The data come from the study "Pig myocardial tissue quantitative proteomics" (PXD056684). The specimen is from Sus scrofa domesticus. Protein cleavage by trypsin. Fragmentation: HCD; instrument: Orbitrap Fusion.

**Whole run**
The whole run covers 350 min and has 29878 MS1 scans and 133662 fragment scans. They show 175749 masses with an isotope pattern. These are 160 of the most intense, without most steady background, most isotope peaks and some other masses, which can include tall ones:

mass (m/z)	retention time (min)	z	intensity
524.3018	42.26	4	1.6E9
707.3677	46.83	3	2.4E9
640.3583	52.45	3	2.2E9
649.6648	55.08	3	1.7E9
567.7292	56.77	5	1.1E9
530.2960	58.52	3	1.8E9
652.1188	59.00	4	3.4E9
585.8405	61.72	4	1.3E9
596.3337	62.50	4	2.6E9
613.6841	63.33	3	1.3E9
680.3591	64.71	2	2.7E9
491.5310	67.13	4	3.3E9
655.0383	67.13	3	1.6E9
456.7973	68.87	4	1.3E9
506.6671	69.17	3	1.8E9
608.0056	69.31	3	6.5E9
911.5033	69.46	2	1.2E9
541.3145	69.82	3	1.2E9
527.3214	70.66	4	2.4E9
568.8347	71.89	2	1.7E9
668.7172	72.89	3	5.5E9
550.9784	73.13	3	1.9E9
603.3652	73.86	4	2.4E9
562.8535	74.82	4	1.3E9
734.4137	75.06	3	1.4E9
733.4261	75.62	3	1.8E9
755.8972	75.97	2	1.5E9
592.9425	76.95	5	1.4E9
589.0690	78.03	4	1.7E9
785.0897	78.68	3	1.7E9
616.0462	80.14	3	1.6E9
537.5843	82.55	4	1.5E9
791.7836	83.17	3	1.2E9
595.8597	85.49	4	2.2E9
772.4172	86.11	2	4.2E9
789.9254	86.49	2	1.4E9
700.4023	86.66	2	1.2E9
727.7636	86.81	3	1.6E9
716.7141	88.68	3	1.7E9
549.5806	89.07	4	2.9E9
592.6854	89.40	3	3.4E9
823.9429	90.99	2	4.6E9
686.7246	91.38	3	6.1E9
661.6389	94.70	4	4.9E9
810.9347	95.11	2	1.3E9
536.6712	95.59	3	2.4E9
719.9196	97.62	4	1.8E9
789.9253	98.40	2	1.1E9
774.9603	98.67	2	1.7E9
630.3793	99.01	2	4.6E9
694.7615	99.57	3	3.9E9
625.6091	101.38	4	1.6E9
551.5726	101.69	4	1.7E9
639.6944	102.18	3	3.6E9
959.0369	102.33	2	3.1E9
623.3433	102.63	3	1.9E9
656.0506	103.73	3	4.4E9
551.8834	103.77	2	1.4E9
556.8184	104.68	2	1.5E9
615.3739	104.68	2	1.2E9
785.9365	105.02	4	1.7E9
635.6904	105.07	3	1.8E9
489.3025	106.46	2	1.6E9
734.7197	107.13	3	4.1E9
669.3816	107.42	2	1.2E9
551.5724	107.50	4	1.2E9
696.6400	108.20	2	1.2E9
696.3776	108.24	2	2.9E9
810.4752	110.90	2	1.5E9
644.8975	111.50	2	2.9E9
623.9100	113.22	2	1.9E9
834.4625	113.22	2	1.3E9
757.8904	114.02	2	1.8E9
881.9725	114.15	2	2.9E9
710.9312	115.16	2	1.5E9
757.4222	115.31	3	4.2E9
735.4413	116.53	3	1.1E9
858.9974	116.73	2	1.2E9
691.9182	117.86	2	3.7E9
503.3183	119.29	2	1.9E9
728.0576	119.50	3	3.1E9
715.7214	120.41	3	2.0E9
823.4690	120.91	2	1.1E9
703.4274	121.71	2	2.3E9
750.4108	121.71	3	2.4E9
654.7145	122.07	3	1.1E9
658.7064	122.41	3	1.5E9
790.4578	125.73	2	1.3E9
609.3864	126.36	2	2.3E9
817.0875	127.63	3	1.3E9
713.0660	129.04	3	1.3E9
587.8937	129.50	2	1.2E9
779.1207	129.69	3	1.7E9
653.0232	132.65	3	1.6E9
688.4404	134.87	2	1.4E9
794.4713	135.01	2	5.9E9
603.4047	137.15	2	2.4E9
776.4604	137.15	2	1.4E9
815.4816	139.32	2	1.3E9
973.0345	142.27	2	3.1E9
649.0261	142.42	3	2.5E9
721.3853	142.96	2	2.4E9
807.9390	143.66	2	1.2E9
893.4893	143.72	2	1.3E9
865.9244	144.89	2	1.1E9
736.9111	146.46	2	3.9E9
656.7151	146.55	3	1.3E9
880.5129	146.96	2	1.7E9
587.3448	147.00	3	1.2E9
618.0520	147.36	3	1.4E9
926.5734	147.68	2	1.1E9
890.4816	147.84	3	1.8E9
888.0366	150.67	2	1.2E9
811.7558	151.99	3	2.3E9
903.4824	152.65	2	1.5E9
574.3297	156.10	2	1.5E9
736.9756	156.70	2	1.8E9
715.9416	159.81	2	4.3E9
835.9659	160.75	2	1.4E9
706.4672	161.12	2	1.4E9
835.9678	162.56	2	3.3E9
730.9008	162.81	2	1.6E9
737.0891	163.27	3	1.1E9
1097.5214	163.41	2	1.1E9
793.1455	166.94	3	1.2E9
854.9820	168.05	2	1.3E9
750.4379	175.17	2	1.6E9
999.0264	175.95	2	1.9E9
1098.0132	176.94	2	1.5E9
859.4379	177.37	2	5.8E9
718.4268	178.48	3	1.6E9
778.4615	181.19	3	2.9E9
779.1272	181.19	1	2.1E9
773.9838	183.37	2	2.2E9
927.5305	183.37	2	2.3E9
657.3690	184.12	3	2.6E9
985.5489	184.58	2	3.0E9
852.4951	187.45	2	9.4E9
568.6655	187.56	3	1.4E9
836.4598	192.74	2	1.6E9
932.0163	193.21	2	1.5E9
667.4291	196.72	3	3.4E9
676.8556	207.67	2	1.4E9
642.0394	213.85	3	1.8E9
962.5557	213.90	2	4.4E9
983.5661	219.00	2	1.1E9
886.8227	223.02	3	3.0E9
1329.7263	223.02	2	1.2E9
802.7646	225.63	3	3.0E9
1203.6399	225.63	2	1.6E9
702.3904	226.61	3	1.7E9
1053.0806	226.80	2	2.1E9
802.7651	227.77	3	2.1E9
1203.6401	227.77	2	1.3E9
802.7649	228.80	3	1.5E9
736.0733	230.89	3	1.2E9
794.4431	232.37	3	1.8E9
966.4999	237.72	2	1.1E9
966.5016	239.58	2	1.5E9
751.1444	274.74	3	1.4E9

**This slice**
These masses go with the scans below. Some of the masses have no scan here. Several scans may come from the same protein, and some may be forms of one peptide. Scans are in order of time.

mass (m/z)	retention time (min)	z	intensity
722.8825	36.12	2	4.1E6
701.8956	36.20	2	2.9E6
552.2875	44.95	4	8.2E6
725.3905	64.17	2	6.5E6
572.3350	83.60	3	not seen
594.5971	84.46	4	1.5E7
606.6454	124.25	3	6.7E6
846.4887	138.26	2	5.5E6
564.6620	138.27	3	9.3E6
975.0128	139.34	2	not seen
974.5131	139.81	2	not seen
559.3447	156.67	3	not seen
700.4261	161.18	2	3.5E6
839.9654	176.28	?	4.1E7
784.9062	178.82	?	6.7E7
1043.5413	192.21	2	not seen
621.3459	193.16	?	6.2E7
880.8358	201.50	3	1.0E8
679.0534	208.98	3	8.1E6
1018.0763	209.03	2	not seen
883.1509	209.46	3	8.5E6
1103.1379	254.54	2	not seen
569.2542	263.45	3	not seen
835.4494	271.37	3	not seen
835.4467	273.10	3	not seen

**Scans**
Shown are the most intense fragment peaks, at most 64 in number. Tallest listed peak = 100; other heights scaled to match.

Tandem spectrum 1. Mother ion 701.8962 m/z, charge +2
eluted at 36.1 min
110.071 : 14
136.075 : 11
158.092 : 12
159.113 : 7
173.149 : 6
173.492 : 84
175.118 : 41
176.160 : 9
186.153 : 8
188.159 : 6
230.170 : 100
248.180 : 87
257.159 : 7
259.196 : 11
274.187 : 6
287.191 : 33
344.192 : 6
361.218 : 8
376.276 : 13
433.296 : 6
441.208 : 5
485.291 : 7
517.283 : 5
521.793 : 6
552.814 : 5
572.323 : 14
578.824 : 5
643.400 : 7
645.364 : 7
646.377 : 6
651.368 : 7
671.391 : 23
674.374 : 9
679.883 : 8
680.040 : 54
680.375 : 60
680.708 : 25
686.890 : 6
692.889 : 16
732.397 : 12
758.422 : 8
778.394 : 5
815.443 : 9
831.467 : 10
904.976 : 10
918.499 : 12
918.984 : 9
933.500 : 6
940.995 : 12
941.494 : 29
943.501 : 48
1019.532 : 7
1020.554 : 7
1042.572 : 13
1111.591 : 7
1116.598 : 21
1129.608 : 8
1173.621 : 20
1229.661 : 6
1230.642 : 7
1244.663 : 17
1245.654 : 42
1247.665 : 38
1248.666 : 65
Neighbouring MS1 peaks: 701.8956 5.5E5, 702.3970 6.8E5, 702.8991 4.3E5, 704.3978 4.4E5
Putative IDs:
  [TMT6plex]-GPTSVSGQVSVR - 0.99
Source protein: Laminin subunit alpha-5 (A0A480MW82)
Marked peaks: [(158.09, "y1-NH3"), (175.12, "y1"), (230.17, "cleaved tag"), (257.16, "y2-NH3"), (259.20, "a1"), (274.19, "y2"), (287.19, "b1"), (344.19, "y3-NH3"), (361.22, "y3"), (485.29, "b3"), (572.32, "b4"), (643.40, "a5"), (645.36, "y6"), (671.39, "b5"), (692.89, "prec-H2O²⁺"), (732.40, "y7"), (758.42, "b6"), (815.44, "b7"), (831.47, "y8"), (918.50, "y9"), (943.50, "b8"), (1042.57, "b9"), (1111.59, "b10-H2O"), (1116.60, "y11"), (1129.61, "b10")]

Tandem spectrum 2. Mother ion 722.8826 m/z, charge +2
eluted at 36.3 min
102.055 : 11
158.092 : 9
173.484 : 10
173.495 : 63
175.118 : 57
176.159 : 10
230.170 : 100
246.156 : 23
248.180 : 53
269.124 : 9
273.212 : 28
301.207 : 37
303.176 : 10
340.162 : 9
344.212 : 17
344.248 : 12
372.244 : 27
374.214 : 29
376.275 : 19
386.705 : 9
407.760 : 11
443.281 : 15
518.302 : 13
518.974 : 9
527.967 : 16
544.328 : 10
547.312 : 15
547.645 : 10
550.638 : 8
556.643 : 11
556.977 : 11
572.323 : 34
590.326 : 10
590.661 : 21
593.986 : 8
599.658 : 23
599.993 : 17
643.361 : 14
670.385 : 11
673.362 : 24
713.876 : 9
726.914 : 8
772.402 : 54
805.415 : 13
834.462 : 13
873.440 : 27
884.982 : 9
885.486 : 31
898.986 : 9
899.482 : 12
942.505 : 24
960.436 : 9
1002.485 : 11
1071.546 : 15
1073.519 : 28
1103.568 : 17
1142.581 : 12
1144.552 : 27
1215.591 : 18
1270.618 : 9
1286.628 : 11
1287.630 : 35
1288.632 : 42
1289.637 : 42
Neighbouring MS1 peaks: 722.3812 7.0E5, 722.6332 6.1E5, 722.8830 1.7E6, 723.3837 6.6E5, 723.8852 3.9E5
Putative IDs:
  [TMT6plex]-AAAEAELGEAQR - 0.99
Source protein: Laminin subunit alpha-5 (A0A480MW82)
Marked peaks: [(102.06, "Imm-E"), (158.09, "y1-NH3"), (175.12, "y1"), (230.17, "cleaved tag"), (273.21, "a1"), (301.21, "b1"), (303.18, "y2"), (344.25, "a2"), (372.24, "b2"), (374.21, "y3"), (443.28, "b3"), (544.33, "a4"), (572.32, "b4"), (643.36, "b5"), (673.36, "y6"), (713.88, "prec-H2O²⁺"), (772.40, "b6"), (873.44, "y8"), (885.49, "b7"), (942.51, "b8"), (1002.49, "y9"), (1071.55, "b9"), (1073.52, "y10"), (1142.58, "b10"), (1144.55, "y11")]

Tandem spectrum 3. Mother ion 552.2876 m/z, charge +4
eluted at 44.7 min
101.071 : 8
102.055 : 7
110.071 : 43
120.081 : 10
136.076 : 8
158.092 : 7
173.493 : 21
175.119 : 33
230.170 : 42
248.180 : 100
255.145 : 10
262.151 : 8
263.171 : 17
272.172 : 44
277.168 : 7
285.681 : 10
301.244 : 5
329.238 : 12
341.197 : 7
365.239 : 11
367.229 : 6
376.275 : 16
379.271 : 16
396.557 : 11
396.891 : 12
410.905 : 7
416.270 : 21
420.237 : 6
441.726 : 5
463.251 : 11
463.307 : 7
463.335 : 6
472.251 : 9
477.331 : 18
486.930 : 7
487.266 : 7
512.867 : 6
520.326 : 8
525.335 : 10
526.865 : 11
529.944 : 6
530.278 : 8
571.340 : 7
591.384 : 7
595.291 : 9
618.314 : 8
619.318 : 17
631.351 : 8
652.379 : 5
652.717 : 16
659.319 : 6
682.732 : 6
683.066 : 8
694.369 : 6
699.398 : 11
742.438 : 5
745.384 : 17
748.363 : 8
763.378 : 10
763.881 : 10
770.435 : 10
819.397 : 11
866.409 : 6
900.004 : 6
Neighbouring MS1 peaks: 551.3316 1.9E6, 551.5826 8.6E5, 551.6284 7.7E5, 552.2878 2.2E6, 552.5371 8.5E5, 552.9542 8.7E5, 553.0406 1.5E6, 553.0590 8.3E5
Putative IDs: no peptide assigned

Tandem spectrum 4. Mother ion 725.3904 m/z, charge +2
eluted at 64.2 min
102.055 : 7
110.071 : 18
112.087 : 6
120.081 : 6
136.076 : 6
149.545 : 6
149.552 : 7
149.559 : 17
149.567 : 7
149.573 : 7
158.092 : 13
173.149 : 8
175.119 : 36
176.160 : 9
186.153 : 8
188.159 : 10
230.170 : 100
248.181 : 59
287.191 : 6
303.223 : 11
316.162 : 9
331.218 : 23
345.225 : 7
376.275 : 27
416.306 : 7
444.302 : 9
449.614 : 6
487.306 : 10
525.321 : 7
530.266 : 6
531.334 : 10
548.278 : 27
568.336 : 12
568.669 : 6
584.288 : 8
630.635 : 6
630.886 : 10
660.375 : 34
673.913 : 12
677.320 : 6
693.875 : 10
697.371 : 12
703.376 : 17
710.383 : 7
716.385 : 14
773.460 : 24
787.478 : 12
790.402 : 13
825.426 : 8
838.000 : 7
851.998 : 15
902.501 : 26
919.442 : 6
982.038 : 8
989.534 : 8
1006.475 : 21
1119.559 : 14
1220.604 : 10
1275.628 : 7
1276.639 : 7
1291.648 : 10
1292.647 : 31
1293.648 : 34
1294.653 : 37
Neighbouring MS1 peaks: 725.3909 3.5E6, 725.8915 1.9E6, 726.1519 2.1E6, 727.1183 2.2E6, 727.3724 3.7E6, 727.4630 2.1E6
Putative IDs:
  [TMT6plex]-TLSELESQTGR - 0.99
Source protein: Laminin subunit alpha-5 (A0A480MW82)
Marked peaks: [(102.06, "Imm-E"), (112.09, "Imm-R-NH3"), (158.09, "y1-NH3"), (175.12, "y1"), (230.17, "cleaved tag"), (303.22, "a1"), (316.16, "y3-NH3"), (331.22, "b1"), (416.31, "a2"), (444.30, "b2"), (530.27, "y5-H2O"), (531.33, "b3"), (548.28, "y5"), (660.38, "b4"), (677.32, "y6"), (716.39, "prec-H2O²⁺"), (773.46, "b5"), (790.40, "y7"), (902.50, "b6"), (919.44, "y8"), (989.53, "b7"), (1006.48, "y9"), (1119.56, "y10")]

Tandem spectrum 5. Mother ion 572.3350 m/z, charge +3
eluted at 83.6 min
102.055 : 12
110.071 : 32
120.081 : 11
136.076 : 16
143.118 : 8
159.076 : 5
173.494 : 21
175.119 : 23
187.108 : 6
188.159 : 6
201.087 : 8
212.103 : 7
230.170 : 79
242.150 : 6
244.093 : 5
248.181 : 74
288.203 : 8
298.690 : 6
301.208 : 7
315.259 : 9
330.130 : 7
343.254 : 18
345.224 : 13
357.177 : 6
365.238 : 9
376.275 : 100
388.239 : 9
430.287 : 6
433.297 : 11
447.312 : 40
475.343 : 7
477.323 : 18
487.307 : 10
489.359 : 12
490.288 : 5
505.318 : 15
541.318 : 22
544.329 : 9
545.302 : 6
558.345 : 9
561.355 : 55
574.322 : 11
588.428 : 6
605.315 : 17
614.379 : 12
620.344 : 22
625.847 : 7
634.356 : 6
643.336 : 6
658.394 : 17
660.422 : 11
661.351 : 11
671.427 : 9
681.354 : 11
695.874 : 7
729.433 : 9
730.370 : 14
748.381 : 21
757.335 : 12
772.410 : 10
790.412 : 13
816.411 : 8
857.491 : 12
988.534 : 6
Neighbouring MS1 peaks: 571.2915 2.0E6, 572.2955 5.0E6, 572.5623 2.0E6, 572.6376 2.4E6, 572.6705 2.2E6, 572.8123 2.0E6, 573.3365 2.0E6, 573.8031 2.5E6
Putative IDs:
  [TMT6plex]-ISVEAQMLHTK[TMT6plex] - 0.99
Source protein: Laminin subunit alpha-5 (A0A480MW82)
Marked peaks: [(102.06, "Imm-E"), (110.07, "Imm-H"), (230.17, "cleaved tag"), (298.69, "y3-H2O²⁺"), (315.26, "a1"), (343.25, "b1"), (376.28, "y1"), (430.29, "b2"), (477.32, "y2"), (614.38, "y3"), (634.36, "y9-H2O²⁺"), (658.39, "b4"), (729.43, "b5"), (857.49, "b6"), (988.53, "b7")]

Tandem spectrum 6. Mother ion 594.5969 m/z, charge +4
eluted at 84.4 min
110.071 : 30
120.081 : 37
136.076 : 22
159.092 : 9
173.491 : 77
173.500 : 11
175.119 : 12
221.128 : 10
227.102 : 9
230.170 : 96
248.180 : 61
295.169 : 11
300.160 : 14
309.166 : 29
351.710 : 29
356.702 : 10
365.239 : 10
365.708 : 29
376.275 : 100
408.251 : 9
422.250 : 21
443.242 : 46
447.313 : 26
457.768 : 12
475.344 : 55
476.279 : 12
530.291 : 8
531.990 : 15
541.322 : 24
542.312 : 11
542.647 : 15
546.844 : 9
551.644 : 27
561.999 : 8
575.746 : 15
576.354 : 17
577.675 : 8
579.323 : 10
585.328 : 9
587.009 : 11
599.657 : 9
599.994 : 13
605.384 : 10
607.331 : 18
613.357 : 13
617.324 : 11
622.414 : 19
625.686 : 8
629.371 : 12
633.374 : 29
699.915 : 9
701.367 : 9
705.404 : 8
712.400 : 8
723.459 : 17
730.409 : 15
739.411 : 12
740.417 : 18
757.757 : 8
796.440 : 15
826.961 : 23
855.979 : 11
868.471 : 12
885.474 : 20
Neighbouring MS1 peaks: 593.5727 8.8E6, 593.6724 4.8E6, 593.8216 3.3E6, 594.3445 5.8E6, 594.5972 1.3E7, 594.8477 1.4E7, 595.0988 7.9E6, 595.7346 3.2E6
Putative IDs:
  [TMT6plex]-RPTWDK[TMT6plex]PSPETFVK[TMT6plex] - 0.90
Source protein: Very-long-chain 3-oxoacyl-CoA reductase (HSD17B12, A0A4X1SHZ3)
Marked peaks: [(120.08, "Imm-F"), (159.09, "Imm-W"), (230.17, "cleaved tag"), (376.28, "y1"), (443.24, "b5²⁺"), (475.34, "y2"), (476.28, "b8³⁺"), (551.64, "b10³⁺"), (585.33, "b11³⁺"), (605.38, "y3-NH3"), (613.36, "b6-NH3²⁺"), (622.41, "y3"), (705.40, "b8-NH3²⁺"), (723.46, "y4"), (826.96, "b10²⁺"), (885.47, "b5")]

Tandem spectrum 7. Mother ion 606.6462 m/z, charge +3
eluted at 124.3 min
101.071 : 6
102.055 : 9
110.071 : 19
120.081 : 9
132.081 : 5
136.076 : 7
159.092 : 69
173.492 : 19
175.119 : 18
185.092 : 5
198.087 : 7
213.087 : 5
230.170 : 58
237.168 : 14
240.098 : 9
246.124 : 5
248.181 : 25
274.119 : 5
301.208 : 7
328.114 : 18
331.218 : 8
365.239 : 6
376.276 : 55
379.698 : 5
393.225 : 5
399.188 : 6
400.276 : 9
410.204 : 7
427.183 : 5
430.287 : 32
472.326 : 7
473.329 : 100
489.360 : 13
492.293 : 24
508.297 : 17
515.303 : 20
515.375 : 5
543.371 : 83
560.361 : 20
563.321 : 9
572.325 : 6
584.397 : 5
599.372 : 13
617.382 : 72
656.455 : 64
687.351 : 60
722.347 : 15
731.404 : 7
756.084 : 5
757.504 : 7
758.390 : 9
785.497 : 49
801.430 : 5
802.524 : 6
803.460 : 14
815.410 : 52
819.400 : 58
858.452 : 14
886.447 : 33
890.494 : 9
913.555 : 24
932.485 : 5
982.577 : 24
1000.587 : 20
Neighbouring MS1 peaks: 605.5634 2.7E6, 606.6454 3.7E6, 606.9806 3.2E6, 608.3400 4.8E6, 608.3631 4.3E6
Putative IDs:
  [TMT6plex]-AVDGDAGALPDDVAFR - 0.99
Source protein: Acyl-coenzyme A diphosphatase NUDT19 (A0A8D1BW42)
Marked peaks: [(120.08, "Imm-F"), (175.12, "y1"), (230.17, "cleaved tag"), (301.21, "b1"), (328.11, "PDD internal"), (393.23, "y3"), (400.28, "b2"), (410.20, "y7²⁺"), (427.18, "PDDV internal"), (492.29, "y4"), (515.30, "b3"), (572.33, "b4"), (687.35, "b5"), (722.35, "y6"), (758.39, "b6"), (815.41, "b7"), (819.40, "y7"), (858.45, "a8"), (886.45, "b8"), (932.49, "y8")]

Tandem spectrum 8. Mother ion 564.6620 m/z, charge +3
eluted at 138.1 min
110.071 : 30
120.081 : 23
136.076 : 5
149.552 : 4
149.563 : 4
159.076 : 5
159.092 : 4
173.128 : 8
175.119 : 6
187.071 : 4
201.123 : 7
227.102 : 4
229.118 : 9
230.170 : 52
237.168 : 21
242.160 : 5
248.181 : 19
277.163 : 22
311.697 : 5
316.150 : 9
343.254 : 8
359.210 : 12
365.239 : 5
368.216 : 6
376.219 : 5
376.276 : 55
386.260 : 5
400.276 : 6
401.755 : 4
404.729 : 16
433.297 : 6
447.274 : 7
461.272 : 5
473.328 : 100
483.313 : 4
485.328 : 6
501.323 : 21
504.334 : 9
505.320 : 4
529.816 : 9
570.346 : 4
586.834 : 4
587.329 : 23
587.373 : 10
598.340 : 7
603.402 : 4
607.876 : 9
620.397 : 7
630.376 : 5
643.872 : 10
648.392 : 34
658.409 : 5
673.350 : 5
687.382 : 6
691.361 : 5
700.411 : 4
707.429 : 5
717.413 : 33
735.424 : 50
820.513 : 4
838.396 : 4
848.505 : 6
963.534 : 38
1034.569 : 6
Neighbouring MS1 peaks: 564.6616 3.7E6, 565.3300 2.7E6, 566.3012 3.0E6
Putative IDs:
  [TMT6plex]-LGTFSLDAANPK[TMT6plex] - 0.99
Source protein: Laminin subunit alpha-5 (A0A480MW82)
Marked peaks: [(120.08, "Imm-F"), (159.08, "GT internal"), (173.13, "SL-CO internal"), (187.07, "DA internal"), (201.12, "SL internal"), (229.12, "LD internal"), (230.17, "cleaved tag"), (237.17, "y2²⁺"), (316.15, "SLD internal"), (343.25, "b1"), (376.28, "y1"), (400.28, "b2"), (473.33, "y2"), (483.31, "b3-H2O"), (501.32, "b3"), (570.35, "y3-NH3"), (587.33, "y9-H2O²⁺"), (587.37, "y3"), (620.40, "a4"), (630.38, "b4-H2O"), (648.39, "b4"), (658.41, "y4"), (707.43, "a5"), (717.41, "b5-H2O"), (735.42, "b5"), (820.51, "a6"), (848.51, "b6"), (963.53, "b7"), (1034.57, "b8")]

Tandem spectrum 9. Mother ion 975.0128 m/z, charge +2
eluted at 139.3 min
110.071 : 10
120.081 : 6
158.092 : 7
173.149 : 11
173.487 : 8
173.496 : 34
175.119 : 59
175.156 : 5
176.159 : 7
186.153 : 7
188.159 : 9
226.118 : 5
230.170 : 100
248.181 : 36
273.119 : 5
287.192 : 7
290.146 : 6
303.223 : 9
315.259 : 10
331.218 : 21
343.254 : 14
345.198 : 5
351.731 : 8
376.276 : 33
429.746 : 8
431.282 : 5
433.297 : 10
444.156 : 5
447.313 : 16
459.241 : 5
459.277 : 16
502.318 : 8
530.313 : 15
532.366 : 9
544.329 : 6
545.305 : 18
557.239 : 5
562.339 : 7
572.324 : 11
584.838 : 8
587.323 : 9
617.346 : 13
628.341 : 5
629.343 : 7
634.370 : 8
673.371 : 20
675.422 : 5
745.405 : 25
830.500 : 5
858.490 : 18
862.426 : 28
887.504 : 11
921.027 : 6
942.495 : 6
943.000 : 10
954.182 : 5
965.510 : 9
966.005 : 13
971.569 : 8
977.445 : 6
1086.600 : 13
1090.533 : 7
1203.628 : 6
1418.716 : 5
Putative IDs:
  [TMT6plex]-TQASQLLDSTEAALDR via the M+1 peak - 0.99
Source protein: Laminin subunit alpha-5 (A0A480MW82)
Marked peaks: [(158.09, "y1-NH3"), (175.12, "y1"), (230.17, "cleaved tag"), (273.12, "y2-NH3"), (290.15, "y2"), (303.22, "a1"), (331.22, "b1"), (431.28, "a2"), (459.28, "b2"), (502.32, "a3"), (530.31, "b3"), (545.31, "y5"), (617.35, "b4"), (745.41, "b5"), (858.49, "b6"), (862.43, "y8"), (965.51, "prec-H2O²⁺"), (966.01, "prec-NH3²⁺"), (971.57, "b7"), (977.45, "y9"), (1086.60, "b8"), (1090.53, "y10"), (1203.63, "y11"), (1418.72, "y13")]

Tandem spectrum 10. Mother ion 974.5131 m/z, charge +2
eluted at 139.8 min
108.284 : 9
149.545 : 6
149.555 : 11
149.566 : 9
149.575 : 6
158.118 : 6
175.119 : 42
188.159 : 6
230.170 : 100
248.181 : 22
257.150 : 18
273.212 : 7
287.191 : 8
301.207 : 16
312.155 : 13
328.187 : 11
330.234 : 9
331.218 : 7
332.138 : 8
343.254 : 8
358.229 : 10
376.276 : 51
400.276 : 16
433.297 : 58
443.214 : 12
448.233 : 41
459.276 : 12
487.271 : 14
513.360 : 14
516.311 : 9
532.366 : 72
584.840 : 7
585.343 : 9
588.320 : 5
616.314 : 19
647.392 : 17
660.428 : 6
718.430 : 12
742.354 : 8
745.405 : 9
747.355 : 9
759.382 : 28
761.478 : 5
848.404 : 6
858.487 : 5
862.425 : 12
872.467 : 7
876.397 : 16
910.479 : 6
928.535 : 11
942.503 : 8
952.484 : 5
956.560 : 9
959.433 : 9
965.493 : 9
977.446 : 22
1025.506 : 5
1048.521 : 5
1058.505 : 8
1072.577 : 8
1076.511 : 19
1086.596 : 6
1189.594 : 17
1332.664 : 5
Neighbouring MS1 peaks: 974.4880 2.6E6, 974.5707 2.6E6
Putative IDs:
  [TMT6plex]-TQASQLLDSTEAALDR - 0.90
Source protein: Laminin subunit alpha-5 (A0A480MW82)
Marked peaks: [(175.12, "y1"), (230.17, "cleaved tag"), (331.22, "b1"), (459.28, "b2"), (745.41, "b5"), (858.49, "b6"), (862.43, "y8"), (959.43, "y9-H2O"), (977.45, "y9"), (1086.60, "b8")]

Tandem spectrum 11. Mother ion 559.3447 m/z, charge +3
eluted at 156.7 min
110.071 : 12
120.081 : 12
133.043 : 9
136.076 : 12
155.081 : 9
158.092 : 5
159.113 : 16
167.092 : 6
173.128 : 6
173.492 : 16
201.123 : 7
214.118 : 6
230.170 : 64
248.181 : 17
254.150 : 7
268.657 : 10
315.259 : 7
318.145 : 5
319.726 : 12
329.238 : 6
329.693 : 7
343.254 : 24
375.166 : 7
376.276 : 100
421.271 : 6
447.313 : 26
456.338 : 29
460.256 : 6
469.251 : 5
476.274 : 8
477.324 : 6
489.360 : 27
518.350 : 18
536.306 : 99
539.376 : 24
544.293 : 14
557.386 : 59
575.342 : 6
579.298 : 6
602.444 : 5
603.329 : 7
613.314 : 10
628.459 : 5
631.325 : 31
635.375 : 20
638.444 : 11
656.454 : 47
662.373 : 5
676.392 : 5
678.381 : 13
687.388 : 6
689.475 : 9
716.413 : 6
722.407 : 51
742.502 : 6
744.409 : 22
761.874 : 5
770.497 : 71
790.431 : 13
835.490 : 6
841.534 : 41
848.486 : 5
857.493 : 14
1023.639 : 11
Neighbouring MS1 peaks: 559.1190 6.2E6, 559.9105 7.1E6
Putative IDs:
  [TMT6plex]-LITVNALSVC[Carbamidomethyl]K[TMT6plex] - 0.99
Source protein: Very-long-chain 3-oxoacyl-CoA reductase (HSD17B12, A0A4X1SHZ3)
Marked peaks: [(133.04, "Imm-C(cam)"), (173.13, "TV-CO internal"), (201.12, "TV internal"), (214.12, "VN internal"), (230.17, "cleaved tag"), (268.66, "y2²⁺"), (315.26, "a1"), (343.25, "b1"), (376.28, "y1"), (456.34, "b2"), (536.31, "y2"), (539.38, "b3-H2O"), (557.39, "b3"), (628.46, "a4"), (635.38, "y3"), (638.44, "b4-H2O"), (656.45, "b4"), (722.41, "y4"), (742.50, "a5"), (770.50, "b5"), (835.49, "y5"), (841.53, "b6"), (1023.64, "b8-H2O")]
Likely co-fragmented peptide: [TMT6plex]-EANSIIITPGYGLC[Carbamidomethyl]AAK[TMT6plex] [z=4] - y2 447.31, y3 518.35, b3 544.29, b4 631.33, y4 678.38, b5 744.41, y6 848.49, b6 857.49

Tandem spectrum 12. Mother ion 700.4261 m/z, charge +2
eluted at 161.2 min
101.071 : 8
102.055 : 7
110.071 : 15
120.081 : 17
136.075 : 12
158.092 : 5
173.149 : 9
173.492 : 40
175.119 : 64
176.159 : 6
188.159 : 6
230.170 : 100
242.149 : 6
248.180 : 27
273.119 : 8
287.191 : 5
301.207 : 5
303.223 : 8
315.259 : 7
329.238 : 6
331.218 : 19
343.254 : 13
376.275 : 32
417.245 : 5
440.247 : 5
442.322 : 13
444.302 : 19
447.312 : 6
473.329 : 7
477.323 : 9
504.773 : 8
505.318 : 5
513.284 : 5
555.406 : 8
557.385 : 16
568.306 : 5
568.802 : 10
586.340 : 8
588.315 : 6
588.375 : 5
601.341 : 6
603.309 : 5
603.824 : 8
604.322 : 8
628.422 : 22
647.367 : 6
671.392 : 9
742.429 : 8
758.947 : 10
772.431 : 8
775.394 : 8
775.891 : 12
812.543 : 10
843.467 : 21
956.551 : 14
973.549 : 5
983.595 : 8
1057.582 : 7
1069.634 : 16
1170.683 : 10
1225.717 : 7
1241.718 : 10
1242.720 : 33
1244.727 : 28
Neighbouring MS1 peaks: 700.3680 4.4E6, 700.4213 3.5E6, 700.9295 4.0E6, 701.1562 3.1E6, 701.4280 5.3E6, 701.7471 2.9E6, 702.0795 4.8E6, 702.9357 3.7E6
Putative IDs:
  [TMT6plex]-TLLAAIQAVDR - 0.99
Source protein: Laminin subunit alpha-5 (A0A480MW82)
Marked peaks: [(101.07, "Imm-Q"), (158.09, "y1-NH3"), (175.12, "y1"), (230.17, "cleaved tag"), (273.12, "y2-NH3"), (303.22, "a1"), (331.22, "b1"), (444.30, "b2"), (557.39, "b3"), (588.32, "y5"), (628.42, "b4"), (772.43, "y7"), (812.54, "b6"), (843.47, "y8"), (956.55, "y9"), (1069.63, "y10")]

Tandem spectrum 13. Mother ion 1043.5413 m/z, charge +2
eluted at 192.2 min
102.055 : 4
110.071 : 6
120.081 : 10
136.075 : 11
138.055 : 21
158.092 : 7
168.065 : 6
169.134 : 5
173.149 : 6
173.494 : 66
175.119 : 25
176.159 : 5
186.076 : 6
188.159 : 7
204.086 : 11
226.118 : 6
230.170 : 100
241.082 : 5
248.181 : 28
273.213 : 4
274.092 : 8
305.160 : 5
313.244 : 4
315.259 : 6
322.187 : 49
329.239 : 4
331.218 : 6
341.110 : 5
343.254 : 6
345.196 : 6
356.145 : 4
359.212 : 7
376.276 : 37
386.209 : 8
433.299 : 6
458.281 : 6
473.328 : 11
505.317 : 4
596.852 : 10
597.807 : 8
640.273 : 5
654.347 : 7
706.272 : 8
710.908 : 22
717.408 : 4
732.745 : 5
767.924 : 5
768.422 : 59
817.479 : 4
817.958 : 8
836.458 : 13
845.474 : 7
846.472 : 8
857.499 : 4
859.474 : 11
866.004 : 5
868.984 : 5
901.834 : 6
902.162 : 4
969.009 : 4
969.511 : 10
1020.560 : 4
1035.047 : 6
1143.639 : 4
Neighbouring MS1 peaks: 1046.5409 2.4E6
Putative IDs: unassigned

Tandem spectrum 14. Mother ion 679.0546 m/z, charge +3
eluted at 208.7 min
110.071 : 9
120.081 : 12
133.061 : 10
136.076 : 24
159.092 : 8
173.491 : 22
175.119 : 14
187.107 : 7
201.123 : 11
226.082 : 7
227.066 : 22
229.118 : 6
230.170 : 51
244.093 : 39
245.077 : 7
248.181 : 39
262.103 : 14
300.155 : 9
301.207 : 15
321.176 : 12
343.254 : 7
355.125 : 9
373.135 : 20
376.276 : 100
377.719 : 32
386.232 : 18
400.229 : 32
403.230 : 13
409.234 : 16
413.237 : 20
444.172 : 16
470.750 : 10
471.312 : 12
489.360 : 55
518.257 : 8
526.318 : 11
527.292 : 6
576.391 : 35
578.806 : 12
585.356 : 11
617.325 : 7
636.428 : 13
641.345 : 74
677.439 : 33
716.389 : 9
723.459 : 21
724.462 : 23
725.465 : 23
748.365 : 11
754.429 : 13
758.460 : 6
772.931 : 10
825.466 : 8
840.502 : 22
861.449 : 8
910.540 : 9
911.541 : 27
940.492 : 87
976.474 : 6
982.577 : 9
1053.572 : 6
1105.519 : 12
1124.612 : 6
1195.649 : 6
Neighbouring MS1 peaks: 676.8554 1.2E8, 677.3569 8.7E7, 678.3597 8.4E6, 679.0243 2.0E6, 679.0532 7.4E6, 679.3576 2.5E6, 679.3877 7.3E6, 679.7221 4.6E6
Putative IDs:
  [TMT6plex]-APQDLADLAAYTSLK[TMT6plex] - 0.99
Source protein: Laminin subunit alpha-5 (A0A480MW82)
Marked peaks: [(136.08, "Imm-Y"), (201.12, "SL internal"), (229.12, "DL internal"), (230.17, "cleaved tag"), (244.09, "QD internal"), (300.16, "DLA internal"), (301.21, "b1"), (376.28, "y1"), (413.24, "LADL internal"), (489.36, "y2"), (526.32, "b3"), (576.39, "y3"), (641.35, "b4"), (677.44, "y4"), (754.43, "b5"), (825.47, "b6"), (840.50, "y5"), (911.54, "y6"), (940.49, "b7"), (982.58, "y7"), (1053.57, "b8"), (1124.61, "b9"), (1195.65, "b10")]

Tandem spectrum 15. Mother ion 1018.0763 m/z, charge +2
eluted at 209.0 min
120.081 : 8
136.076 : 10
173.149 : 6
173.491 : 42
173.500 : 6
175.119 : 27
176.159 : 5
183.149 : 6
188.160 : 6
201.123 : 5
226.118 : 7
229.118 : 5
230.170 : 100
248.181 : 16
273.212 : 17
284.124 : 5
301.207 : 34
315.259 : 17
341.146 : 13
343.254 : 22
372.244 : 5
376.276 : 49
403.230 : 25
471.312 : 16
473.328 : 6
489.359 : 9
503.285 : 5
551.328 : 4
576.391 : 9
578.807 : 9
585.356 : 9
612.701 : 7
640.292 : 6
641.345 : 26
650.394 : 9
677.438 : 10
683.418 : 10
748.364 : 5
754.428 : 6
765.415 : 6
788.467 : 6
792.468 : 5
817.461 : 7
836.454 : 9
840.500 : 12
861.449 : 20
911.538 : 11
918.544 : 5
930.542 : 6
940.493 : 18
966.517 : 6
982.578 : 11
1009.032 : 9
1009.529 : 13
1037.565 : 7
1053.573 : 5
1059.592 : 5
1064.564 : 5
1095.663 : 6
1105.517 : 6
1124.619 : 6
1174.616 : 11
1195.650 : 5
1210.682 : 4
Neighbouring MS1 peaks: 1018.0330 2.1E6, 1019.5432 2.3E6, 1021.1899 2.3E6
The same neutral mass as scan 14, in a different charge state and at about the same time. Shared peaks include scan 14's b10, y1, y2, y3, y4, y5, y6 and y7.
Putative IDs:
  [TMT6plex]-APQDLADLAAYTSLK[TMT6plex] - 0.99
Source protein: Laminin subunit alpha-5 (A0A480MW82)
Marked peaks: [(136.08, "Imm-Y"), (230.17, "cleaved tag"), (273.21, "a1"), (301.21, "b1"), (341.15, "PQD internal"), (376.28, "y1"), (489.36, "y2"), (576.39, "y3"), (640.29, "PQDLAD internal"), (641.35, "b4"), (677.44, "y4"), (754.43, "b5"), (840.50, "y5"), (911.54, "y6"), (940.49, "b7"), (982.58, "y7"), (1053.57, "b8"), (1095.66, "y8"), (1124.62, "b9"), (1195.65, "b10"), (1210.68, "y9")]

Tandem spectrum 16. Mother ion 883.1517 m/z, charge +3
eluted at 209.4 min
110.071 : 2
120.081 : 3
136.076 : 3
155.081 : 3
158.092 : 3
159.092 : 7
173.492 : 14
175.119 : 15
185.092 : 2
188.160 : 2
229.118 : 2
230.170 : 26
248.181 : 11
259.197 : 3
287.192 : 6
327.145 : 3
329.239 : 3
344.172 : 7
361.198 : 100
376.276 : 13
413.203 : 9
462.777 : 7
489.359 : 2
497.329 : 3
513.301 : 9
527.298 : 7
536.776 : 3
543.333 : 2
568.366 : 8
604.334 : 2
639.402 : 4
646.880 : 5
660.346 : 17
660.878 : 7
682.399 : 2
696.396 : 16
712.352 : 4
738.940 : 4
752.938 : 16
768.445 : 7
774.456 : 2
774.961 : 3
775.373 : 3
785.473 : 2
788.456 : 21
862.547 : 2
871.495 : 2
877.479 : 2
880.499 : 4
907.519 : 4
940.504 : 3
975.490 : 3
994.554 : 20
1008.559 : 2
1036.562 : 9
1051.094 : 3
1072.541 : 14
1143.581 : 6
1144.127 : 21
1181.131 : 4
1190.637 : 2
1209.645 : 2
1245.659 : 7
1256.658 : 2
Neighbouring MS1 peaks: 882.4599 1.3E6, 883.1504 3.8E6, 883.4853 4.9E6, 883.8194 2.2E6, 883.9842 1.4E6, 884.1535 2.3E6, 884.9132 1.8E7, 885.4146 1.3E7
Putative IDs:
  [TMT6plex]-GPLAAEREPGLALAPSLDLADWR - 0.99
Source protein: Acyl-coenzyme A diphosphatase NUDT19 (A0A8D1BW42)
Marked peaks: [(155.08, "PG internal"), (158.09, "y1-NH3"), (159.09, "Imm-W"), (175.12, "y1"), (185.09, "PS internal"), (229.12, "LD internal"), (230.17, "cleaved tag"), (259.20, "a1"), (287.19, "b1"), (344.17, "y2-NH3"), (361.20, "y2"), (413.20, "PSLD internal"), (462.78, "b7²⁺"), (497.33, "b3"), (527.30, "b8²⁺"), (536.78, "y9²⁺"), (568.37, "b4"), (604.33, "b10²⁺"), (639.40, "b5"), (660.35, "y5"), (660.88, "b11²⁺"), (696.40, "b12²⁺"), (752.94, "b13²⁺"), (768.45, "b6"), (775.37, "y6"), (788.46, "b14²⁺"), (871.50, "b16-H2O²⁺"), (877.48, "prec-NH3³⁺"), (880.50, "b16²⁺"), (907.52, "b7-NH3"), (940.50, "y17²⁺"), (975.49, "y8"), (994.55, "b18²⁺"), (1036.56, "b8-NH3"), (1051.09, "b19²⁺"), (1072.54, "y9"), (1143.58, "y10"), (1144.13, "b21²⁺"), (1181.13, "y22²⁺"), (1190.64, "b10-NH3"), (1256.66, "y11")]

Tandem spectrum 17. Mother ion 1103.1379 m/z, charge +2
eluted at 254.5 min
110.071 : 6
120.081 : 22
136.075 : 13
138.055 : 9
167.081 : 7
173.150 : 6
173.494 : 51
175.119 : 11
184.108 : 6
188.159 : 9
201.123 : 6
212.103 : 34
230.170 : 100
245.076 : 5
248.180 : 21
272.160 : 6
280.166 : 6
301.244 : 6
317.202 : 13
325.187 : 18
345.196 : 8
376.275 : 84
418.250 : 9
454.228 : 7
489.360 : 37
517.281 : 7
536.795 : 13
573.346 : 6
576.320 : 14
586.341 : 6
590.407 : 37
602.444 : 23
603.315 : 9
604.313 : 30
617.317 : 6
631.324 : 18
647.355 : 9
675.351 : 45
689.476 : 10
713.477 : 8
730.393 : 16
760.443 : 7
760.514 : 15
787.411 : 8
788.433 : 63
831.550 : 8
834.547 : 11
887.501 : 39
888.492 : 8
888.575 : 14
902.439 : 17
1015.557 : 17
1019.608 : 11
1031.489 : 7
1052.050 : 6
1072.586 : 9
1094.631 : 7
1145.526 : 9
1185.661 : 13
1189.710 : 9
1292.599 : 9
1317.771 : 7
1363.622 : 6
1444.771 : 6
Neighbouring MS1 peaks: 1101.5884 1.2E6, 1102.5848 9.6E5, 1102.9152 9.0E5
Putative IDs: no peptide assigned
Some peaks fit a peptide that may have been co-isolated: [TMT6plex]-STGEALVQGLMGAAVTLK[TMT6plex] [z=2] - y1 376.28, b2 418.25, y2 489.36, y3 590.41, b4 604.31, b5 675.35, y4 689.48, y5 760.51, b6 788.43, y6 831.55, b7 887.50, y7 888.58, b8 1015.56, y8 1019.61, b9 1072.59, b10 1185.66, y10 1189.71, y11 1317.77, b13 1444.77

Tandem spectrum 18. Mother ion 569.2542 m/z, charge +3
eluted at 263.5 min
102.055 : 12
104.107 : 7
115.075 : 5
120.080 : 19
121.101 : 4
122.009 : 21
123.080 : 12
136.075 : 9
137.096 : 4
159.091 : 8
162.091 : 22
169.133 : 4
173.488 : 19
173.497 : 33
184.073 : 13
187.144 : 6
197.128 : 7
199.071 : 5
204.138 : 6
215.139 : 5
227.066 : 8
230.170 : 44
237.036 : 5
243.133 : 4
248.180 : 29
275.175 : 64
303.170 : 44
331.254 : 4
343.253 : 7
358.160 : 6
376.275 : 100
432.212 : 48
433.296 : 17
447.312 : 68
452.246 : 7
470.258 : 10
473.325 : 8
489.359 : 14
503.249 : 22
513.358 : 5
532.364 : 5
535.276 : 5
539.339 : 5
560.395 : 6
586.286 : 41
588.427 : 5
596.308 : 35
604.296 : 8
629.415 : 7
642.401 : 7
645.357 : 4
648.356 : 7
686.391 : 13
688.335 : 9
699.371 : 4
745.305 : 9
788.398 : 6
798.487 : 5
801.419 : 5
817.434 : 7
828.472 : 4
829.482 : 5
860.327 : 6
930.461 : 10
Putative IDs: none found

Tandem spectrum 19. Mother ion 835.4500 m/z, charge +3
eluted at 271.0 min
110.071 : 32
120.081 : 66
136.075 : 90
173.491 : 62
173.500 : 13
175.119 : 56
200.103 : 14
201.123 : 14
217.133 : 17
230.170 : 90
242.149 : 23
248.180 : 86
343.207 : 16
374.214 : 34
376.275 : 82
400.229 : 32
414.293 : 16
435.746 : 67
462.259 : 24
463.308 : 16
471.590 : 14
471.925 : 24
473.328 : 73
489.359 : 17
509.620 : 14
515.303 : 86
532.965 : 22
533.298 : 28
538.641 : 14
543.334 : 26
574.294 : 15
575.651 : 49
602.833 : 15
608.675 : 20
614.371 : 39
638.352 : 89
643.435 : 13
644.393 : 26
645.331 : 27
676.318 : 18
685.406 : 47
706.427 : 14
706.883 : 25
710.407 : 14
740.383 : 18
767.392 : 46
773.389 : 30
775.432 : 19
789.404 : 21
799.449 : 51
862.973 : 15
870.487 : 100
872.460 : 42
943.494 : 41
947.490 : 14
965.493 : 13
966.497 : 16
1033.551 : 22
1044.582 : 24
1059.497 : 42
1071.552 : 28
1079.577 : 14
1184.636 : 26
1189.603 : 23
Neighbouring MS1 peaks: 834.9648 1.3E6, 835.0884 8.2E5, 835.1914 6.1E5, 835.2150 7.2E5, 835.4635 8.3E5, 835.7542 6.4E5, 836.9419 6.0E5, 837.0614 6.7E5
Putative IDs:
  [TMT6plex]-AIEAANAYSSILQAVQAAEGAAR - 0.99
Source protein: Laminin subunit alpha-5 (A0A480MW82)
Marked peaks: [(136.08, "Imm-Y"), (175.12, "y1"), (200.10, "GAA internal"), (230.17, "cleaved tag"), (374.21, "y4"), (414.29, "b2"), (543.33, "b3"), (574.29, "y6"), (614.37, "b4"), (645.33, "y7"), (685.41, "b5"), (773.39, "y8"), (799.45, "b6"), (870.49, "b7"), (872.46, "y9"), (943.49, "y10"), (1033.55, "b8"), (1071.55, "y11"), (1184.64, "y12"), (1189.60, "b10-H2O")]

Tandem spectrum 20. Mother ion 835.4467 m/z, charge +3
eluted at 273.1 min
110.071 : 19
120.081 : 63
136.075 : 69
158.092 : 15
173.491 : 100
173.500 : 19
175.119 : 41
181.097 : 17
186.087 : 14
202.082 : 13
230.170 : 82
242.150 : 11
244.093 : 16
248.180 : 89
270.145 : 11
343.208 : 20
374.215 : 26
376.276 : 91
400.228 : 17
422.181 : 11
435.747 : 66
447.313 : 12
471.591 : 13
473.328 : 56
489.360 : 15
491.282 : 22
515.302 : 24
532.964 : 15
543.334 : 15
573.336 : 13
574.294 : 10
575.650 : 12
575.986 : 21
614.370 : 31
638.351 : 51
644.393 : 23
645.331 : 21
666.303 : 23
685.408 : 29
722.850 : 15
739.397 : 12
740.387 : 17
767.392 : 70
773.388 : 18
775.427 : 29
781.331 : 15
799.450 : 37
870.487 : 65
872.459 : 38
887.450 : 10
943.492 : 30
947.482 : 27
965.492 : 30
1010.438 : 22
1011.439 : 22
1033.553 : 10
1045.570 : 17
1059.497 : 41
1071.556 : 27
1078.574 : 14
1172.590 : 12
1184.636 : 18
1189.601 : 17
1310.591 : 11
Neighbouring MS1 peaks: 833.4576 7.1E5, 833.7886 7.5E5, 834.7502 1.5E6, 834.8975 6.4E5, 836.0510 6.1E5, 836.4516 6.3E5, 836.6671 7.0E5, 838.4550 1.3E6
Same precursor as scan 19, but 2 min later. Shared peaks include that scan's y4, y6, y7, y8, y9, y10, y11 and y12.
Putative IDs:
  [TMT6plex]-AIEAANAYSSILQAVQAAEGAAR - 0.99
Source protein: Laminin subunit alpha-5 (A0A480MW82)
Marked peaks: [(136.08, "Imm-Y"), (158.09, "y1-NH3"), (175.12, "y1"), (230.17, "cleaved tag"), (374.22, "y4"), (543.33, "b3"), (574.29, "y6"), (614.37, "b4"), (645.33, "y7"), (685.41, "b5"), (773.39, "y8"), (799.45, "b6"), (870.49, "b7"), (872.46, "y9"), (943.49, "y10"), (1033.55, "b8"), (1071.56, "y11"), (1184.64, "y12"), (1189.60, "b10-H2O")]
Likely co-fragmented peptide: [TMT6plex]-NFFEPTLLSNVTQDMLC[Carbamidomethyl]SR [z=3] - y3 422.18, b2 491.28, b3 638.35, y5 666.30, b4 767.39, y6 781.33, b6 965.49, y8 1010.44, b7 1078.57

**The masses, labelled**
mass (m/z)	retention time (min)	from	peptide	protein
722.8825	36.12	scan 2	[TMT6plex]-AAAEAELGEAQR	Laminin subunit alpha-5 (A0A480MW82)
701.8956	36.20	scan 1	[TMT6plex]-GPTSVSGQVSVR	Laminin subunit alpha-5 (A0A480MW82)
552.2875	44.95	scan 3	unknown	-
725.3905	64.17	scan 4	[TMT6plex]-TLSELESQTGR	Laminin subunit alpha-5 (A0A480MW82)
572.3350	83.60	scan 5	[TMT6plex]-ISVEAQMLHTK[TMT6plex]	Laminin subunit alpha-5 (A0A480MW82)
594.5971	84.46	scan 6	[TMT6plex]-RPTWDK[TMT6plex]PSPETFVK[TMT6plex]	HSD17B12
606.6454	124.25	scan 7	[TMT6plex]-AVDGDAGALPDDVAFR	Acyl-coenzyme A diphosphatase NUDT19 (A0A8D1BW42)
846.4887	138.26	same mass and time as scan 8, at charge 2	[TMT6plex]-LGTFSLDAANPK[TMT6plex]	Laminin subunit alpha-5 (A0A480MW82)
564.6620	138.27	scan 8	[TMT6plex]-LGTFSLDAANPK[TMT6plex]	Laminin subunit alpha-5 (A0A480MW82)
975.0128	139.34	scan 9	[TMT6plex]-TQASQLLDSTEAALDR via the M+1 peak	Laminin subunit alpha-5 (A0A480MW82)
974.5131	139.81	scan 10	[TMT6plex]-TQASQLLDSTEAALDR	Laminin subunit alpha-5 (A0A480MW82)
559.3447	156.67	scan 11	[TMT6plex]-LITVNALSVC[Carbamidomethyl]K[TMT6plex]	HSD17B12
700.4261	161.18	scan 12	[TMT6plex]-TLLAAIQAVDR	Laminin subunit alpha-5 (A0A480MW82)
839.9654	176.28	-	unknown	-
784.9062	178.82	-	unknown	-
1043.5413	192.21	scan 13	unknown	-
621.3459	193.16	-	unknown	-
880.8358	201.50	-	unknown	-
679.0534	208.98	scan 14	[TMT6plex]-APQDLADLAAYTSLK[TMT6plex]	Laminin subunit alpha-5 (A0A480MW82)
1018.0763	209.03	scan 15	[TMT6plex]-APQDLADLAAYTSLK[TMT6plex]	Laminin subunit alpha-5 (A0A480MW82)
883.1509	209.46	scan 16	[TMT6plex]-GPLAAEREPGLALAPSLDLADWR	Acyl-coenzyme A diphosphatase NUDT19 (A0A8D1BW42)
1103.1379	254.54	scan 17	unknown	-
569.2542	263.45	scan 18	unknown	-
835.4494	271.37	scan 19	[TMT6plex]-AIEAANAYSSILQAVQAAEGAAR	Laminin subunit alpha-5 (A0A480MW82)
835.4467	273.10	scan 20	[TMT6plex]-AIEAANAYSSILQAVQAAEGAAR	Laminin subunit alpha-5 (A0A480MW82)

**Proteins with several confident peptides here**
- Scans 1, 2, 4, 5, 8, 9, 10, 12, 14, 15, 19 and 20: 9 peptides of Laminin subunit alpha-5 (A0A480MW82). These scans cover residues 935-946, 1609-1620, 2254-2269, 2272-2293, 2331-2342, 2513-2535, 2744-2758 and 2949-2959 of its 3695 residues.
- Scans 6 and 11: 2 peptides of Very-long-chain 3-oxoacyl-CoA reductase (HSD17B12, A0A4X1SHZ3). These scans cover residues 157-167 and 244-257 of its 312 residues.
- Scans 7 and 16: 2 peptides of Acyl-coenzyme A diphosphatase NUDT19 (A0A8D1BW42). These scans cover residues 111-126 and 146-168 of its 383 residues.